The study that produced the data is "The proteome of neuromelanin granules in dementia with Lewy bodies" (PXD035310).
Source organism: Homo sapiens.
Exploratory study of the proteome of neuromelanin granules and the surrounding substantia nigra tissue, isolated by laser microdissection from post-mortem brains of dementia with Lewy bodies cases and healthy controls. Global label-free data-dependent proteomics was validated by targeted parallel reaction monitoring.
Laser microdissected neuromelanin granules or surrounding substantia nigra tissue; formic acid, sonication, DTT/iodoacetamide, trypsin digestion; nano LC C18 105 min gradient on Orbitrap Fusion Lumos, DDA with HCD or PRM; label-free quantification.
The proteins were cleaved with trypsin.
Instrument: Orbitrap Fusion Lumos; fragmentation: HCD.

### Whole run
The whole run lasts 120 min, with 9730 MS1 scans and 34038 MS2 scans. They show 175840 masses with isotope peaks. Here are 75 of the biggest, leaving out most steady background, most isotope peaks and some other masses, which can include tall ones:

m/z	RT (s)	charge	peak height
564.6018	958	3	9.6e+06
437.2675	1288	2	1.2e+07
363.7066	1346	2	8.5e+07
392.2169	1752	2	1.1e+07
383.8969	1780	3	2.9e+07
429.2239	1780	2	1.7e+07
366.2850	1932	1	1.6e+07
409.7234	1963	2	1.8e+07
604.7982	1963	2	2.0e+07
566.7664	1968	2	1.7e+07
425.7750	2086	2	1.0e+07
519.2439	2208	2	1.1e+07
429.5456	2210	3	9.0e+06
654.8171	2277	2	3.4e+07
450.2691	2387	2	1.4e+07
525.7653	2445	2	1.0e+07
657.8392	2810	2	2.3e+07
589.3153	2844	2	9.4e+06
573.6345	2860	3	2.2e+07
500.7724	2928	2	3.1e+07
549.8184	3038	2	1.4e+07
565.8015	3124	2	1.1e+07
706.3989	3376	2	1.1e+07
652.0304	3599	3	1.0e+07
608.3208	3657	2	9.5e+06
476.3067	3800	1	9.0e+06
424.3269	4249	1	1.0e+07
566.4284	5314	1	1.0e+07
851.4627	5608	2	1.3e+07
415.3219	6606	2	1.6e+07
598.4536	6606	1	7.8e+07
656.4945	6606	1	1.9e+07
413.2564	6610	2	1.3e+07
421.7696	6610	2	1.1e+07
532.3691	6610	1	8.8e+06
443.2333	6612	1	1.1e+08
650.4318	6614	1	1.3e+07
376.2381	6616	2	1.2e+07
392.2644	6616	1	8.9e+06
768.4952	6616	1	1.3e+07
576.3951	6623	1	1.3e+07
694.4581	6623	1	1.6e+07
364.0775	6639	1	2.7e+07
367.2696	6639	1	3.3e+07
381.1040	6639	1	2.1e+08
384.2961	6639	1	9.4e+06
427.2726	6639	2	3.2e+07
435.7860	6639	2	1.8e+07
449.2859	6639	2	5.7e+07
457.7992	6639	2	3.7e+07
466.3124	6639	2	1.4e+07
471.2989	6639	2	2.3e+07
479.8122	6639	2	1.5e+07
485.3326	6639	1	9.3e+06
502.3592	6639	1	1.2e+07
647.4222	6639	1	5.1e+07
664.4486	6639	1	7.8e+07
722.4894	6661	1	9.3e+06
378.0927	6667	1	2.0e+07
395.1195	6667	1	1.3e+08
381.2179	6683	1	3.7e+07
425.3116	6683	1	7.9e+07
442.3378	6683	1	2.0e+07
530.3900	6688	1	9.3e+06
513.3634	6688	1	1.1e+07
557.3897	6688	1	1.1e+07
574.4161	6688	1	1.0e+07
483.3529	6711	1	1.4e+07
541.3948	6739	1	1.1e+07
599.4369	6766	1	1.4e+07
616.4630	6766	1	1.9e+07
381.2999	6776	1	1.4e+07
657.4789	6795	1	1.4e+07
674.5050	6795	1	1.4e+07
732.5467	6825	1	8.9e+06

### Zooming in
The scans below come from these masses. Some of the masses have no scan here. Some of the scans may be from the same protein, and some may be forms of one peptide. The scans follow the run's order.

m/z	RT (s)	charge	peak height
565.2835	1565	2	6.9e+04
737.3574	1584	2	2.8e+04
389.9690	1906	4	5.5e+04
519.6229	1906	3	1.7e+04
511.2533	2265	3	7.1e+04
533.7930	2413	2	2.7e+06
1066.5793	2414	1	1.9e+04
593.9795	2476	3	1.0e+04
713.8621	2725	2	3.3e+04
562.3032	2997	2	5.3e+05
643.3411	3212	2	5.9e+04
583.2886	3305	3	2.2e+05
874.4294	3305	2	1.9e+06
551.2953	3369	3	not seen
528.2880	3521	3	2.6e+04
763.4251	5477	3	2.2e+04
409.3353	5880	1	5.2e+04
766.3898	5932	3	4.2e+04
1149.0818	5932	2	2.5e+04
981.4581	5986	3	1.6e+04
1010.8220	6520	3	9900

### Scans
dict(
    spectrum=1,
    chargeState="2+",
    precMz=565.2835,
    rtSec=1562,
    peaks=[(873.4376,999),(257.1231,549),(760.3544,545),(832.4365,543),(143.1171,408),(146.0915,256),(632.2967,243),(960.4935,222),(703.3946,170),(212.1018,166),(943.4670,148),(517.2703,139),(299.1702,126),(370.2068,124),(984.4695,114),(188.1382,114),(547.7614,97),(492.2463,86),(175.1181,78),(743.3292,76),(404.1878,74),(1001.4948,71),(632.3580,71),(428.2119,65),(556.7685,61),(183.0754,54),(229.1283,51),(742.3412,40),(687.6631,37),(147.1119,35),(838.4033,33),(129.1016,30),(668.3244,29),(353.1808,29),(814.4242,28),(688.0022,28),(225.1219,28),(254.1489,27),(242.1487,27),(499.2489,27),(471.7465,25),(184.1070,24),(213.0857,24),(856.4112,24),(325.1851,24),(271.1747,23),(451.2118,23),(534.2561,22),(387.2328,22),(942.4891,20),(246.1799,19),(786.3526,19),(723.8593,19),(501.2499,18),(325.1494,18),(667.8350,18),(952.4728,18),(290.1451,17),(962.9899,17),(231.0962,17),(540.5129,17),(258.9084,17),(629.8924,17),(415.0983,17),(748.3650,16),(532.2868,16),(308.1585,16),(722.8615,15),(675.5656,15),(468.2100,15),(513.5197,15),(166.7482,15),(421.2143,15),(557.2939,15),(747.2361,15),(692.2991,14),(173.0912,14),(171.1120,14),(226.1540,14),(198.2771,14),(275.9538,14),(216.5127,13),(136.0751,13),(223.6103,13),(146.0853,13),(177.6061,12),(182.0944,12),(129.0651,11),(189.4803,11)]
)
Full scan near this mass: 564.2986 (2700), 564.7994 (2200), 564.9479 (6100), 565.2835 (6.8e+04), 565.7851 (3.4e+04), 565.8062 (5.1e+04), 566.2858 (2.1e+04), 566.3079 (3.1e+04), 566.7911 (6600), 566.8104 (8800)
Annotated peaks:
- 175.1181: y1 +R
- 290.1451: y2 +D
- 404.1878: y3 +N
- 517.2703: y4 +L
- 632.2967: y5 +D
- 760.3544: y6 +Q
- 873.4376: y7 +L
- 1001.4948: y8 +Q
- 501.2499: y8²⁺
- 129.0651: b1 +(cam)-A
- 257.1231: b2 +Q
- 370.2068: b3 +L
- 742.3412: y6-H2O
- 743.3292: y6-NH3
- 856.4112: y7-NH3
- 984.4695: y8-NH3
- 492.2463: y8-H2O²⁺
- 353.1808: b3-NH3
- 229.1283: a2
- 556.7685: precursor-NH3²⁺
- 242.1487: int QL
Ranked matches:
  (cam)-AQLQDLNDR	90%

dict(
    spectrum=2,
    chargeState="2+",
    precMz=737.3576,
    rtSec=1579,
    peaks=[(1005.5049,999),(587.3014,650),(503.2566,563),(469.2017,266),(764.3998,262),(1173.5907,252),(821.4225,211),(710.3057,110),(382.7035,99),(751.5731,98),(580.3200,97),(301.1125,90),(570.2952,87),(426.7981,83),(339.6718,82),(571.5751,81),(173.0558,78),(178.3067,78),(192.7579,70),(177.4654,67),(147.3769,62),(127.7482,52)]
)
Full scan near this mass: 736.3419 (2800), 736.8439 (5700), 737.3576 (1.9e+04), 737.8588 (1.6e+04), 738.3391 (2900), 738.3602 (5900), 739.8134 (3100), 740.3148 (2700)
Annotated peaks:
- 570.2952: y6
- 764.3998: y8 +PP
- 382.7035: y8²⁺
- 821.4225: y9 +G
- 1005.5049: y11 +PS
- 503.2566: y11²⁺
- 1173.5907: y13 +PA
- 587.3014: y13²⁺
- 173.0558: b2 +GD
- 301.1125: b4 +GA
- 469.2017: b6 +PA
- 710.3057: b9 +PSG
Ranked matches:
  GDGAPAPSGPPPPGSGR	90%

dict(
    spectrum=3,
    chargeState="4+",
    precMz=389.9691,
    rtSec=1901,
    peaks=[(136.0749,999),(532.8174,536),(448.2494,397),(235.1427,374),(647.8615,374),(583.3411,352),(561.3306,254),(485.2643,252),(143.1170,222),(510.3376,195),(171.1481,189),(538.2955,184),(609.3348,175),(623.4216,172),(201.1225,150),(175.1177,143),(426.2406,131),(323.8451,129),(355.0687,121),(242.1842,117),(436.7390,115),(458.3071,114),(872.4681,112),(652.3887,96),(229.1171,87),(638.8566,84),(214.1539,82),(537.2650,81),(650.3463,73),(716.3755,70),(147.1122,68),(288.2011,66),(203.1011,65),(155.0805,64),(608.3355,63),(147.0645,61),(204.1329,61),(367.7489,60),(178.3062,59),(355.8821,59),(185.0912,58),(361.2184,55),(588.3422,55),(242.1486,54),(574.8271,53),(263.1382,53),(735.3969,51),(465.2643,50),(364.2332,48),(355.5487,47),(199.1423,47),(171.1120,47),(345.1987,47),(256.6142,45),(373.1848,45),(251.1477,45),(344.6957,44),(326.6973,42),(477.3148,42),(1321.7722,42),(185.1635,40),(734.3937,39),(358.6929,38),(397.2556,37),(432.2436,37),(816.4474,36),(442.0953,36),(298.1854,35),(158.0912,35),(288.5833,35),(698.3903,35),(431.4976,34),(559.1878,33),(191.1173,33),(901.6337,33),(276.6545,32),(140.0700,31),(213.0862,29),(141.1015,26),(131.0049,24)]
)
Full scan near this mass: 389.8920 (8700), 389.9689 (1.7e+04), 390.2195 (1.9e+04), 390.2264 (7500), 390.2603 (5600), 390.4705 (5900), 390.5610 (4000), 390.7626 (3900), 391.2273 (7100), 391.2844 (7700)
Annotated peaks:
- 175.1177: y1 +R
- 361.2184: y3 +SV
- 448.2494: y4 +S
- 561.3306: y5 +I
- 698.3903: y6 +H
- 532.8174: y9²⁺ +PR(me)V
- 355.5487: y9³⁺
- 583.3411: y10²⁺ +T
- 647.8615: y11²⁺ +E
- 432.2436: y11³⁺
- 465.2643: y12³⁺ +V
- 263.1382: b2 +YV
- 158.0912: y1-NH3
- 574.8271: y10-NH3²⁺
- 638.8566: y11-H2O²⁺
- 235.1427: a2
- 201.1225: int IS
- 229.1171: int VE
- 251.1477: int HI
- 136.0749: imm. Y
- 355.8821: y9³⁺ isotope
Ranked matches:
  YVETPR(me)VHISSVR	85%

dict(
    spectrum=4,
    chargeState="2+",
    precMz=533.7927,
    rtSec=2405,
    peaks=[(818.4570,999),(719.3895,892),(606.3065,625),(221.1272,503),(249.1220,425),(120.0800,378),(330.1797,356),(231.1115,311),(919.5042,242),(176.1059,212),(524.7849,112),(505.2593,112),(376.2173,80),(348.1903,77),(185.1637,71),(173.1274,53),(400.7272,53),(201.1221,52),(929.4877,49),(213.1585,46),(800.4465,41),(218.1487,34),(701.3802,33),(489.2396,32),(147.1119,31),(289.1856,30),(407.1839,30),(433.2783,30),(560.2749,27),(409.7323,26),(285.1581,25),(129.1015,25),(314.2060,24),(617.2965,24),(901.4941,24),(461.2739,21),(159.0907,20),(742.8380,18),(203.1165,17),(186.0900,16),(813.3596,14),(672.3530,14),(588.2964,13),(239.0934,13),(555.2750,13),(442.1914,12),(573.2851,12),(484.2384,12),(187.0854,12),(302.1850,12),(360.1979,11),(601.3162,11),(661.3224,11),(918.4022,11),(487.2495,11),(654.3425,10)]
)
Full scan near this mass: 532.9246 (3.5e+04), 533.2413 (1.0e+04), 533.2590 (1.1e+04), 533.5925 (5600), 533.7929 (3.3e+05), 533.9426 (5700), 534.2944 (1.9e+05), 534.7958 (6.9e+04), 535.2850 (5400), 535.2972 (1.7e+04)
Annotated peaks:
- 147.1119: y1 +K
- 218.1487: y2 +A
- 289.1856: y3 +A
- 376.2173: y4 +S
- 505.2593: y5 +E
- 606.3065: y6 +T
- 719.3895: y7 +L
- 360.1979: y7²⁺
- 818.4570: y8 +V
- 409.7323: y8²⁺
- 919.5042: y9 +T
- 249.1220: b2 +FT
- 348.1903: b3 +V
- 461.2739: b4 +L
- 129.1015: y1-H2O
- 201.1221: y2-NH3
- 487.2495: y5-H2O
- 588.2964: y6-H2O
- 701.3802: y7-H2O
- 800.4465: y8-H2O
- 400.7272: y8-H2O²⁺
- 901.4941: y9-H2O
- 231.1115: b2-H2O
- 330.1797: b3-H2O
- 221.1272: a2
- 433.2783: a4
- 524.7849: precursor-H2O²⁺
- 185.1637: int VL-CO
- 213.1585: int VL
- 314.2060: int TVL
- 120.0800: imm. F
Ranked matches:
  FTVLTESAAK	99%

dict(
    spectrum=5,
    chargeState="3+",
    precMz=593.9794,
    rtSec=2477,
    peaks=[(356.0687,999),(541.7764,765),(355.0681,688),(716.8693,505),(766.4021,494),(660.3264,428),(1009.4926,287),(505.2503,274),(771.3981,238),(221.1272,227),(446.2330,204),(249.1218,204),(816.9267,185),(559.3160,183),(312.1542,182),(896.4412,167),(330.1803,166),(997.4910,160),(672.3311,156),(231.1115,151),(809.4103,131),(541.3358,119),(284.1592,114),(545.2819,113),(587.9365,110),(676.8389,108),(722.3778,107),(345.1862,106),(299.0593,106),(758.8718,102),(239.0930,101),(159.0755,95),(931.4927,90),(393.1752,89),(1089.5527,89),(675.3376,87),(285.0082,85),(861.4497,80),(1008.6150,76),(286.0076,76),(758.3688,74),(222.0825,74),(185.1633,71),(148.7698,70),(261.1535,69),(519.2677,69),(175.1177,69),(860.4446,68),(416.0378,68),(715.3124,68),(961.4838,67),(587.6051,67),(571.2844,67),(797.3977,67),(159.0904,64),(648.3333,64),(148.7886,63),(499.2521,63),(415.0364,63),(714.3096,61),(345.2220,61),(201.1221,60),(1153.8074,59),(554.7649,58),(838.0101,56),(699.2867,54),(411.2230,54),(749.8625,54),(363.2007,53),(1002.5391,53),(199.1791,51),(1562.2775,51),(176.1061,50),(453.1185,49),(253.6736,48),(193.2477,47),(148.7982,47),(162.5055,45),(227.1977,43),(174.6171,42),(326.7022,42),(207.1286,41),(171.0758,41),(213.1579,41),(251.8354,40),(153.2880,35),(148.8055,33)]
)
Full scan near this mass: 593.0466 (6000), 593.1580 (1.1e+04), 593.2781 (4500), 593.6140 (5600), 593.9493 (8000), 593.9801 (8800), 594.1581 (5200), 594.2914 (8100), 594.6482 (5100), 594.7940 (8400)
Relative to scan 4, the neutral mass is about 713.35 Da heavier. Shared peaks include that scan's b2. Moved by the same mass, divided by the ion's charge: that scan's y1 to 860.4446 (y7 here), y2 to 931.4927 (y8 here), y4 to 1089.5527 (y10 here), y7²⁺ to 716.8693 (y13²⁺ here), y8²⁺ to 766.4021 (y14²⁺ here).
Annotated peaks:
- 175.1177: y1 +R
- 345.2220: y3 +AV
- 675.3376: y6 +NTD
- 860.4446: y7 +K(cam)
- 931.4927: y8 +A
- 1089.5527: y10 +SA
- 545.2819: y10²⁺
- 660.3264: y12²⁺ +TE
- 716.8693: y13²⁺ +L
- 766.4021: y14²⁺ +V
- 816.9267: y15²⁺ +T
- 249.1218: b2 +FT
- 231.1115: b2-H2O
- 330.1803: b3-H2O
- 221.1272: a2
Ranked matches:
  FTVLTESAAK(cam)NTDAVR	85%

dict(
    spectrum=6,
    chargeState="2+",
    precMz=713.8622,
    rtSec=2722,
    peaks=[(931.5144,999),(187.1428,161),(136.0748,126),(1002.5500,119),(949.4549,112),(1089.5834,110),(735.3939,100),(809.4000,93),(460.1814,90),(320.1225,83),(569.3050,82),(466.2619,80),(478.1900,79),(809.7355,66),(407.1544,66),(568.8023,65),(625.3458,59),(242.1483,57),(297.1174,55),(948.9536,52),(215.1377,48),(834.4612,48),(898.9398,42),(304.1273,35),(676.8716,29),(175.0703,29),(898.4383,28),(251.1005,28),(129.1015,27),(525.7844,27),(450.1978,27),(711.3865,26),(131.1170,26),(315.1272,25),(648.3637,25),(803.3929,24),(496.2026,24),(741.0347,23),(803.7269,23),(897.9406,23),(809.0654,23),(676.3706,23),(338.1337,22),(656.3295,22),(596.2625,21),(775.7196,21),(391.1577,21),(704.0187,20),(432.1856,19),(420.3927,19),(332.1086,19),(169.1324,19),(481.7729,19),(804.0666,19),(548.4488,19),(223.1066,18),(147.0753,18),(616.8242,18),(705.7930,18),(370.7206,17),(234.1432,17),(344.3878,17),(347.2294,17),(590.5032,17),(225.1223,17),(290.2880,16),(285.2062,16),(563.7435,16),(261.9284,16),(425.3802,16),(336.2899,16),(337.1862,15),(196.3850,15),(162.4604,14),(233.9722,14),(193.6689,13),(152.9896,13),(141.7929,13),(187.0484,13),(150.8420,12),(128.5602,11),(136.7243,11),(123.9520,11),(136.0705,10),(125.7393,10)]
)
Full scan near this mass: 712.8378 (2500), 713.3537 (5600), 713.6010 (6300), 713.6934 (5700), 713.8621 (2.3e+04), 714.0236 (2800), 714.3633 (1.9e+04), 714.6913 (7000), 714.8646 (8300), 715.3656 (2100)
Annotated peaks:
- 648.3637: y6
- 735.3939: y7 +S
- 834.4612: y8 +V
- 931.5144: y9 +P
- 466.2619: y9²⁺
- 1002.5500: y10 +A
- 1089.5834: y11 +S
- 175.0703: b2 +SS
- 338.1337: b3 +Y
- 496.2026: b5 +SA
- 320.1225: b3-H2O
- 407.1544: b4-H2O
- 478.1900: b5-H2O
- 147.0753: a2
- 223.1066: int SY-CO
- 251.1005: int SY
- 136.0748: imm. Y
Ranked matches:
  SSYSAPVSSSLSVR	99%

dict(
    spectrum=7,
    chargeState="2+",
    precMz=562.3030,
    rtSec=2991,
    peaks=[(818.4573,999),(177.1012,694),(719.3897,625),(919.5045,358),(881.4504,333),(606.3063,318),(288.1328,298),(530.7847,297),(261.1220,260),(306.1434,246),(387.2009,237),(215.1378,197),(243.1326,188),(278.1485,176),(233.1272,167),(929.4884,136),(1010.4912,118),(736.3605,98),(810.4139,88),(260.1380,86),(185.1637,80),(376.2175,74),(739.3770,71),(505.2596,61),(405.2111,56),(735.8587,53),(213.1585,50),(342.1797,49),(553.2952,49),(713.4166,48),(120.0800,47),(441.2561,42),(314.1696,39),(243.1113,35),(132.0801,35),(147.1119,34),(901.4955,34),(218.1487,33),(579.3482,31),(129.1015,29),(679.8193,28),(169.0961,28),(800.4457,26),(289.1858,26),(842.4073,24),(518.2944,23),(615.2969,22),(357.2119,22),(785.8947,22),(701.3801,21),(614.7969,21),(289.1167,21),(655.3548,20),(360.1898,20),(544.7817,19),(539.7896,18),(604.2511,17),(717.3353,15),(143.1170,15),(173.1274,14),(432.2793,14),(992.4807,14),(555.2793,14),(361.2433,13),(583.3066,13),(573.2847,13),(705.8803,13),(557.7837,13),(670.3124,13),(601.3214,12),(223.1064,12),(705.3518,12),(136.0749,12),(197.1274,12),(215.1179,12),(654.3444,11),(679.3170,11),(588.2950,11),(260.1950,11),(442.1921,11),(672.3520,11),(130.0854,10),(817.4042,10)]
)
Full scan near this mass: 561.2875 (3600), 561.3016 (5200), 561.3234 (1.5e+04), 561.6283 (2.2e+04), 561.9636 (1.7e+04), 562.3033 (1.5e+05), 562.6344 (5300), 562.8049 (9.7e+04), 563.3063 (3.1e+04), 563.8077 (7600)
Compared with scan 4, the neutral mass is about 57.02 Da heavier. Shared peaks include scan 4's y2, y3, y4, y5, y6, y7, y8 and y9. Shifted by that mass: scan 4's b2 to 306.1434, b3 to 405.2111, b4 to 518.2944.
Annotated peaks:
- 147.1119: y1 +K
- 218.1487: y2 +A
- 289.1858: y3 +A
- 376.2175: y4 +S
- 505.2596: y5 +E
- 606.3063: y6 +T
- 719.3897: y7 +L
- 818.4573: y8 +V
- 919.5045: y9 +T
- 306.1434: b2 +(cam)-FT
- 405.2111: b3 +V
- 518.2944: b4 +L
- 129.1015: y1-H2O
- 130.0854: y1-NH3
- 588.2950: y6-H2O
- 701.3801: y7-H2O
- 800.4457: y8-H2O
- 901.4955: y9-H2O
- 288.1328: b2-H2O
- 387.2009: b3-H2O
- 817.4042: b7-H2O
- 177.1012: a1
- 278.1485: a2
- 553.2952: precursor-H2O²⁺
- 185.1637: int VL-CO
- 197.1274: int LT-H2O
- 213.1585: int VL
- 215.1378: int LT
- 120.0800: imm. F
Ranked matches:
  (cam)-FTVLTESAAK	70%

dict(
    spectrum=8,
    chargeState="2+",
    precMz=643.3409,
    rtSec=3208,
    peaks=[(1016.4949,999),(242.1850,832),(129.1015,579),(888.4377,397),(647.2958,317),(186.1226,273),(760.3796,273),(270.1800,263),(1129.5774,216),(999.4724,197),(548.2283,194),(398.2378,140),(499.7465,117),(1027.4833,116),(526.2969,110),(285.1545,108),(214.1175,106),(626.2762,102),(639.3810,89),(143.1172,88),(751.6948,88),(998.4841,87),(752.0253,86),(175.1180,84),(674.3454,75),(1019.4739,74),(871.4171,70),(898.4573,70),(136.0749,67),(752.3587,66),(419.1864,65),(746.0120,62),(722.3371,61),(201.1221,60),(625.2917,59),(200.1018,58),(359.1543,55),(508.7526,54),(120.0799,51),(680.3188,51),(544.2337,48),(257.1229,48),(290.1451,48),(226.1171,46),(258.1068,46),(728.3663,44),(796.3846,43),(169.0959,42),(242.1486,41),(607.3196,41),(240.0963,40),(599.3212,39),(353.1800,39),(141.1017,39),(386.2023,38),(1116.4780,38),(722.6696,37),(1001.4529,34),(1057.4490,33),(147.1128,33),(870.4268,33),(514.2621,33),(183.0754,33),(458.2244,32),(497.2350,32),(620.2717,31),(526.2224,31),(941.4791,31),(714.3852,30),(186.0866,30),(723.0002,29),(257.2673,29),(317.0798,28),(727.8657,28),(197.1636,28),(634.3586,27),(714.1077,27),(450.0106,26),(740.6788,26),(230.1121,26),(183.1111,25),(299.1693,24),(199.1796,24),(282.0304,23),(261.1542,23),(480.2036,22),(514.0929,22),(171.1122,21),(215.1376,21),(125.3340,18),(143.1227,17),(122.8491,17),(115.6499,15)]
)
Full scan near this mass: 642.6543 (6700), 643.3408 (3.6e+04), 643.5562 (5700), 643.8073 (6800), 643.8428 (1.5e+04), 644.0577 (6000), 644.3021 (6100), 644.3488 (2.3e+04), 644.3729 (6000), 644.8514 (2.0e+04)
Annotated peaks:
- 175.1180: y1 +R
- 290.1451: y2 +D
- 419.1864: y3 +E
- 548.2283: y4 +E
- 647.2958: y5 +V
- 760.3796: y6 +L
- 888.4377: y7 +Q
- 1016.4949: y8 +Q
- 508.7526: y8²⁺
- 1129.5774: y9 +L
- 270.1800: b2 +(cam)-VL
- 398.2378: b3 +Q
- 526.2969: b4 +Q
- 639.3810: b5 +L
- 870.4268: y7-H2O
- 871.4171: y7-NH3
- 998.4841: y8-H2O
- 999.4724: y8-NH3
- 499.7465: y8-H2O²⁺
- 129.1015: a1
- 242.1850: a2
- 242.1486: int LQ
- 257.1229: int QQ
Ranked matches:
  (cam)-VLQQLVEEDR	80%

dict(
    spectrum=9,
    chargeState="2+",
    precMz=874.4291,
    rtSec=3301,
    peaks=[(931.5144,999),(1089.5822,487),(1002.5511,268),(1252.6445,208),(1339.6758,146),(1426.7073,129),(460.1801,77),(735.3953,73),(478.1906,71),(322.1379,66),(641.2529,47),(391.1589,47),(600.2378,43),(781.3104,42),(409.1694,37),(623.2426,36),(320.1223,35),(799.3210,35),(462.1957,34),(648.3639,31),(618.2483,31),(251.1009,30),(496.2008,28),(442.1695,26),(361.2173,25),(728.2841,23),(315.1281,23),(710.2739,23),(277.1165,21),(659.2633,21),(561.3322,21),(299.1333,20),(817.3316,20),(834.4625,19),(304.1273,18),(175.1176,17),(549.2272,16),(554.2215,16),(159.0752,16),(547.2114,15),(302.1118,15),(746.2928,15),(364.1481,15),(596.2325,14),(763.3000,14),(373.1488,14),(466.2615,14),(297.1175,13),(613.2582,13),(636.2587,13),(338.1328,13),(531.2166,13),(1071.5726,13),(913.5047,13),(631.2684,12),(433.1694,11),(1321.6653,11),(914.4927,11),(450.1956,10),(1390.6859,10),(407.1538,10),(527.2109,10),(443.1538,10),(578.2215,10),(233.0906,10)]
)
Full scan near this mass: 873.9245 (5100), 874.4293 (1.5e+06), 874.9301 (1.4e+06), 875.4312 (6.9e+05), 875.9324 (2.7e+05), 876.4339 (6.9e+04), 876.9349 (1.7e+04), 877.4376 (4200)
Compared with scan 6, this peptide measures about 321.13 Da heavier. Shared peaks include scan 6's y6, y7, y8, y9, y9²⁺, y10 and y11. Moved by the same mass: scan 6's b2 to 496.2008 (b5 here), b3 to 659.2633 (b6 here), b5 to 817.3316 (b8 here).
Annotated peaks:
- 175.1176: y1 +R
- 361.2173: y3 +SV
- 561.3322: y5 +SL
- 648.3639: y6 +S
- 735.3953: y7 +S
- 834.4625: y8 +V
- 931.5144: y9 +P
- 466.2615: y9²⁺
- 1002.5511: y10 +A
- 1089.5822: y11 +S
- 1252.6445: y12 +Y
- 1339.6758: y13 +S
- 1426.7073: y14 +S
- 159.0752: b2 +SA
- 322.1379: b3 +Y
- 409.1694: b4 +S
- 496.2008: b5 +S
- 659.2633: b6 +Y
- 746.2928: b7 +S
- 817.3316: b8 +A
- 913.5047: y9-H2O
- 914.4927: y9-NH3
- 1071.5726: y11-H2O
- 1321.6653: y13-H2O
- 304.1273: b3-H2O
- 391.1589: b4-H2O
- 478.1906: b5-H2O
- 641.2529: b6-H2O
- 728.2841: b7-H2O
- 799.3210: b8-H2O
- 631.2684: a6
- 233.0906: int YS-H2O
- 251.1009: int YS
- 320.1223: int YSS-H2O
- 338.1328: int YSS
Ranked matches:
  SAYSSYSAPVSSSLSVR	99%

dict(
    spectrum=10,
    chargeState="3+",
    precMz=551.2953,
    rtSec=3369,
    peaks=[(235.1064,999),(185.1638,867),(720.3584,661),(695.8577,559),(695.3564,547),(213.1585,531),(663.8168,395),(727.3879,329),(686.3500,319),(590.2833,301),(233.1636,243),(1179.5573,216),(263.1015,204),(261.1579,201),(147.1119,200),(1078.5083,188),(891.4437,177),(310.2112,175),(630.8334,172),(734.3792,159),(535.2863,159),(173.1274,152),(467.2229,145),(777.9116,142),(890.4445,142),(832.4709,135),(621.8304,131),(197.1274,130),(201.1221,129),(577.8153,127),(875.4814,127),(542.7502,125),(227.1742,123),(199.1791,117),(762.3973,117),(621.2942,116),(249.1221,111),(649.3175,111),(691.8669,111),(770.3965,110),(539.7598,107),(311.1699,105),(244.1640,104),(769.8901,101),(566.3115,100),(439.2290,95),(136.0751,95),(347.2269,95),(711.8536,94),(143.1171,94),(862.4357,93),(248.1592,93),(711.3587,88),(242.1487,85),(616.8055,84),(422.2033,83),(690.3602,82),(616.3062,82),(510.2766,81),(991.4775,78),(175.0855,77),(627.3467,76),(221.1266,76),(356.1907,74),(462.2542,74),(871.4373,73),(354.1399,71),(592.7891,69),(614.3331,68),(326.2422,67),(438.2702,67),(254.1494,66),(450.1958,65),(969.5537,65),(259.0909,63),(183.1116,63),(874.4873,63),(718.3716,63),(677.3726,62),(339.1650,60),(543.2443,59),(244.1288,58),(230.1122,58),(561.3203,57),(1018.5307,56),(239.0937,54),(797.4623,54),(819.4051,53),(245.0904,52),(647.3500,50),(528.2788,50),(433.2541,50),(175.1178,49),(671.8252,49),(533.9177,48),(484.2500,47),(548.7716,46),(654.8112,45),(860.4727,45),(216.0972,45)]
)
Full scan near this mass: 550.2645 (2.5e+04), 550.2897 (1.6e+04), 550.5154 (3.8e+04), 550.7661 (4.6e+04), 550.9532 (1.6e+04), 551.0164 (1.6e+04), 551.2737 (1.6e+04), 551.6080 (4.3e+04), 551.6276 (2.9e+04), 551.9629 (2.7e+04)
Annotated peaks:
- 147.1119: y1 +K
- 347.2269: y3 +SI
- 647.3500: y5 +HY
- 734.3792: y6 +S
- 862.4357: y7 +Q
- 991.4775: y8 +E
- 1078.5083: y9 +S
- 539.7598: y9²⁺
- 1179.5573: y10 +T
- 590.2833: y10²⁺
- 663.8168: y11²⁺ +F
- 720.3584: y12²⁺ +L
- 769.8901: y13²⁺ +V
- 213.1585: b2 +LV
- 326.2422: b3 +L
- 654.8112: y11-H2O²⁺
- 711.3587: y12-H2O²⁺
- 185.1638: a2
- 136.0751: imm. Y
- 770.3965: y13²⁺ isotope
Ranked matches:
  LVLFTSEQSHYSIK	99%

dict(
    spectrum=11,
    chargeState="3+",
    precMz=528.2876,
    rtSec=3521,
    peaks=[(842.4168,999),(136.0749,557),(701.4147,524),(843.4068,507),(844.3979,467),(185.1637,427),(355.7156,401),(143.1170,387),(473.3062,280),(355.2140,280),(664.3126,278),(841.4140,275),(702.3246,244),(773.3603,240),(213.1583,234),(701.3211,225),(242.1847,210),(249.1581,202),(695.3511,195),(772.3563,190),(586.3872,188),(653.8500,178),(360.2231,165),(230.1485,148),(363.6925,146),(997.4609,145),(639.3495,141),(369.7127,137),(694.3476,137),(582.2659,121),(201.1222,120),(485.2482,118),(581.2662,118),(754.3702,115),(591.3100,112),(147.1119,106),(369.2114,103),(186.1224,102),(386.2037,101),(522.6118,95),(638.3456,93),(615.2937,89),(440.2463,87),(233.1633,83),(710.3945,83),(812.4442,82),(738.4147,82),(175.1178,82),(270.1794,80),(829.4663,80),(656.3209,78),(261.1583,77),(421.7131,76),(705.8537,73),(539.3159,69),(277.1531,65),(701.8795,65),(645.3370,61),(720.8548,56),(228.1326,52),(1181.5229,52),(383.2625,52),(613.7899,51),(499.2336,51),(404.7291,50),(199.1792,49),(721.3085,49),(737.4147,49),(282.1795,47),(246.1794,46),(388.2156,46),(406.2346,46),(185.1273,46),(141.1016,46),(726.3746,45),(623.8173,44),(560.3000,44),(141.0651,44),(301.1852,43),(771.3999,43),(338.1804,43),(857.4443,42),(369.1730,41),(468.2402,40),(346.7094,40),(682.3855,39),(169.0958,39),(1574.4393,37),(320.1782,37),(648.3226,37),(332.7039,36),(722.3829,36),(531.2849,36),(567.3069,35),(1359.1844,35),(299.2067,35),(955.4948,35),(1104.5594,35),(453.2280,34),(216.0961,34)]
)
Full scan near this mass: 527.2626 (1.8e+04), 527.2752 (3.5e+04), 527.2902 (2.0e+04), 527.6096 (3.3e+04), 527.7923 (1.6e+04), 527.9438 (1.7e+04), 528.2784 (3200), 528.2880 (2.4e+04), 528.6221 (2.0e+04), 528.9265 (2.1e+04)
Annotated peaks:
- 147.1119: y1 +K
- 246.1794: y2 +V
- 360.2231: y3 +N
- 473.3062: y4 +L
- 586.3872: y5 +L
- 701.4147: y6 +D
- 829.4663: y7 +Q
- 653.8500: y10²⁺ +K(cam)EY
- 710.3945: y11²⁺ +L
- 277.1531: b2 +YL
- 591.3100: b4 +K(cam)E
- 754.3702: b5 +Y
- 997.4609: b7 +QD
- 499.2336: b7²⁺
- 812.4442: y7-NH3
- 406.2346: y7-H2O²⁺
- 1104.5594: y9-NH3
- 645.3370: y10-NH3²⁺
- 701.8795: y11-NH3²⁺
- 369.1730: b5-NH3²⁺
- 249.1581: a2
- 726.3746: a5
- 522.6118: precursor-NH3³⁺
- 136.0749: imm. Y
Ranked matches:
  YLK(cam)EYQDLLNVK	40%
  YLKE(cam)YQDLLNVK	35%
Same sequence; the site is what is uncertain.

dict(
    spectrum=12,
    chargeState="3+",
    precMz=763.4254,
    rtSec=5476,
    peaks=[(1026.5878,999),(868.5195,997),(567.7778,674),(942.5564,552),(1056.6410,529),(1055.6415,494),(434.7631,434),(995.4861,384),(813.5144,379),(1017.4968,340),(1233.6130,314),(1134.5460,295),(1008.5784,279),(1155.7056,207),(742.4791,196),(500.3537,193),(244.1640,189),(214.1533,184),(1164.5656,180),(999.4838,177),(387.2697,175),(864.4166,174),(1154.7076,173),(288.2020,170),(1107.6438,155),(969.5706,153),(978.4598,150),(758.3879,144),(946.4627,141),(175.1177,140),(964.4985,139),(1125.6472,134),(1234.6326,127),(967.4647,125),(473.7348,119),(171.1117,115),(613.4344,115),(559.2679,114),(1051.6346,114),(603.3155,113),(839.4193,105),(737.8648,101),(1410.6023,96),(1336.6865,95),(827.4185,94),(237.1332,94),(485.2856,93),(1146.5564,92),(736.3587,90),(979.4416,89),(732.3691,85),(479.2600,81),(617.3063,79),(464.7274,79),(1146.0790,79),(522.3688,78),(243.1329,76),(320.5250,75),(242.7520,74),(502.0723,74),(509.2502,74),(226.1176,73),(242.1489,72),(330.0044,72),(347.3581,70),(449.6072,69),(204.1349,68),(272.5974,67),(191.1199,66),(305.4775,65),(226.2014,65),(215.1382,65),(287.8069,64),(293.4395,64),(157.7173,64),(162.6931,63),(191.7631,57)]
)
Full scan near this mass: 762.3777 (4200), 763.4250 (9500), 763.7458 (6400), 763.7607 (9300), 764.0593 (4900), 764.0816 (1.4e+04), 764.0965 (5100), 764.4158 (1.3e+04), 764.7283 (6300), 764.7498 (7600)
Annotated peaks:
- 175.1177: y1 +R
- 288.2020: y2 +L
- 387.2697: y3 +V
- 500.3537: y4 +L
- 613.4344: y5 +L
- 742.4791: y6 +E
- 813.5144: y7 +A
- 942.5564: y8 +E
- 1055.6415: y9 +L
- 1154.7076: y10 +V
- 237.1332: b2 +VH
- 479.2600: b4 +EL
- 736.3587: b6 +EQ
- 864.4166: b7 +Q
- 978.4598: b8 +N
- 1134.5460: b9 +K(fo)
- 567.7778: b9²⁺
- 1233.6130: b10 +V
- 617.3063: b10²⁺
- 559.2679: b9-NH3²⁺
- 215.1382: int EL-CO
- 243.1329: int EL
- 1056.6410: y9 isotope
- 1155.7056: y10 isotope
Ranked matches:
  VHELEQQNK(fo)VLEAELLVLR	90%

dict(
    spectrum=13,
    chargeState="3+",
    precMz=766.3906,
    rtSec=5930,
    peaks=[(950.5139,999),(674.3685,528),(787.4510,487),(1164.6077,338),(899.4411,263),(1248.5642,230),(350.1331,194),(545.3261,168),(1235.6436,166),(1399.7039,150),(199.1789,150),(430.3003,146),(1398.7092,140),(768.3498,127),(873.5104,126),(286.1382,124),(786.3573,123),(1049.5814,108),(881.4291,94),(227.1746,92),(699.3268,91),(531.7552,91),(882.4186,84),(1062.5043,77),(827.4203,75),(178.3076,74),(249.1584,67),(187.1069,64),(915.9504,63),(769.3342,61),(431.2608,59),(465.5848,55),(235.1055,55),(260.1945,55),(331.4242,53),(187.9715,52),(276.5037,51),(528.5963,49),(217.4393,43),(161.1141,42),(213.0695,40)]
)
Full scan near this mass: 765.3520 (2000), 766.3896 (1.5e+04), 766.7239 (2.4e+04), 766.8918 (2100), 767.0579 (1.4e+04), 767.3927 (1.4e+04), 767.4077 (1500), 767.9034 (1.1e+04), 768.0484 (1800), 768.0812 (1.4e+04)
Annotated peaks:
- 260.1945: y2 +IK
- 430.3003: y4 +GL
- 545.3261: y5 +D
- 674.3685: y6 +E
- 787.4510: y7 +L
- 950.5139: y8 +Y
- 1049.5814: y9 +V
- 1164.6077: y10 +D
- 1235.6436: y11 +A
- 1398.7092: y12 +Y
- 227.1746: b2 +II
- 699.3268: b6
- 786.3573: b7 +S
- 899.4411: b8 +L
- 1062.5043: b9 +Y
- 1248.5642: b11 +AD
- 768.3498: b7-H2O
- 769.3342: b7-NH3
- 881.4291: b8-H2O
- 882.4186: b8-NH3
- 199.1789: a2
- 235.1055: int YA
- 286.1382: int ADV
- 350.1331: int YAD
- 1399.7039: y12 isotope
Ranked matches:
  IINDDQSLYADVYLEDGLIK	99%

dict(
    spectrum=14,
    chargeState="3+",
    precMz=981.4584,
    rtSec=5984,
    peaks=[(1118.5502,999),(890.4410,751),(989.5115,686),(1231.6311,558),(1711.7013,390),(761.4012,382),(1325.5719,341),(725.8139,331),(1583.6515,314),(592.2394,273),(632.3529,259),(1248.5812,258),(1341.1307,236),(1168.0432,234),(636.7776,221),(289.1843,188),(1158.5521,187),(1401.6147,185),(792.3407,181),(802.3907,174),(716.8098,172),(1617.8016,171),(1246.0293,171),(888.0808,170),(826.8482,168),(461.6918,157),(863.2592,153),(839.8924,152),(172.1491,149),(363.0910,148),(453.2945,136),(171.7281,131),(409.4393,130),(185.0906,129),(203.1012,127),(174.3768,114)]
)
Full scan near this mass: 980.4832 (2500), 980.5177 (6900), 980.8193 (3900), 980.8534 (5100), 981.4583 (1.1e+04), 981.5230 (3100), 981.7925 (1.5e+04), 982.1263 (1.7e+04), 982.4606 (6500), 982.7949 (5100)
Annotated peaks:
- 289.1843: y3 +AAK
- 632.3529: y6 +TIE
- 761.4012: y7 +E
- 890.4410: y8 +E
- 989.5115: y9 +V
- 1118.5502: y10 +E
- 1231.6311: y11 +I
- 1617.8016: y14 +EEQ
- 1248.5812: y21²⁺
- 1325.5719: b11
- 1583.6515: b13 +EE
- 792.3407: b13²⁺
- 1711.7013: b14 +Q
- 1158.5521: y20-NH3²⁺
- 592.2394: b5-H2O
- 185.0906: int PS
Ranked matches:
  (fo)-SFPSYYTSHVQEEQIEVEETIEAAK	25%
  S(fo)FPSYYTSHVQEEQIEVEETIEAAK	5%
  SFPS(fo)YYTSHVQEEQIEVEETIEAAK	5%
Same sequence; the site is what is uncertain.

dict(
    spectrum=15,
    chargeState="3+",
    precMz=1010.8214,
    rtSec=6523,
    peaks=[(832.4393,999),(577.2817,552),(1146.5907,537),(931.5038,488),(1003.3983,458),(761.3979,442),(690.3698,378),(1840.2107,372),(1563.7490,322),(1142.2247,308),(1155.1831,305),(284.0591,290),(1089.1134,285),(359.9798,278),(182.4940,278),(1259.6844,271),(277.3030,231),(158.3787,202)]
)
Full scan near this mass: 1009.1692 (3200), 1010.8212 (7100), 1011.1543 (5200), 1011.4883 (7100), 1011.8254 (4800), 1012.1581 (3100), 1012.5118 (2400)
Annotated peaks:
- 577.2817: y5
- 690.3698: y6 +I
- 761.3979: y7 +A
- 832.4393: y8 +A
- 931.5038: y9 +V
- 1146.5907: y11 +SQ
- 1259.6844: y12 +L
- 1003.3983: b10
Ranked matches:
  SYSSSSGSLM(ox)PSLENLDLSQVAAISN(deam)DLK	85%

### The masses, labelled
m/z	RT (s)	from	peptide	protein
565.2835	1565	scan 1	(cam)-AQLQDLNDR	NEFL
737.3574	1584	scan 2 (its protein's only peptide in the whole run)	GDGAPAPSGPPPPGSGR	REEP1 (rests on one peptide)
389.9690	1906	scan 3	YVETPR(me)VHISSVR	NEFL
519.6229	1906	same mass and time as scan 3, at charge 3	YVETPR(me)VHISSVR	NEFL
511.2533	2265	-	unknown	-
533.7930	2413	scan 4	FTVLTESAAK	NEFL
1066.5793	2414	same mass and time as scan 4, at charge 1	FTVLTESAAK	NEFL
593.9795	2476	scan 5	FTVLTESAAK(cam)NTDAVR	NEFL
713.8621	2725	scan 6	SSYSAPVSSSLSVR	NEFL
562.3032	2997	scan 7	(cam)-FTVLTESAAK (uncertain)	NEFL, if the peptide is right
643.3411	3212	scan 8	(cam)-VLQQLVEEDR (uncertain)	PRRT2, if the peptide is right
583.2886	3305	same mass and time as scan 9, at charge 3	SAYSSYSAPVSSSLSVR	NEFL
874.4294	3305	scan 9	SAYSSYSAPVSSSLSVR	NEFL
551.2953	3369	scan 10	LVLFTSEQSHYSIK	GAD1
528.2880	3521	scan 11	YLK(cam)EYQDLLNVK (only a guess)	NEFL, if the peptide is right
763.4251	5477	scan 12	VHELEQQNK(fo)VLEAELLVLR	NEFL
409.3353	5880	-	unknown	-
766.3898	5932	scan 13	IINDDQSLYADVYLEDGLIK	CRMP1
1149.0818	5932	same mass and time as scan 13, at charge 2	IINDDQSLYADVYLEDGLIK	CRMP1
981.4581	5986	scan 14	(fo)-SFPSYYTSHVQEEQIEVEETIEAAK (only a guess)	NEFL, if the peptide is right
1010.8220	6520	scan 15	SYSSSSGSLM(ox)PSLENLDLSQVAAISN(deam)DLK	NEFL

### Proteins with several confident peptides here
- Scans 1, 3, 4, 5, 6, 9, 12 and 15: 8 peptides of Neurofilament light polypeptide (NEFL, P07196). These scans cover residues 18-30, 38-54, 56-84, 92-100, 108-126 and 284-299 of its 543 residues. Scans 7, 11 and 14 may belong here too.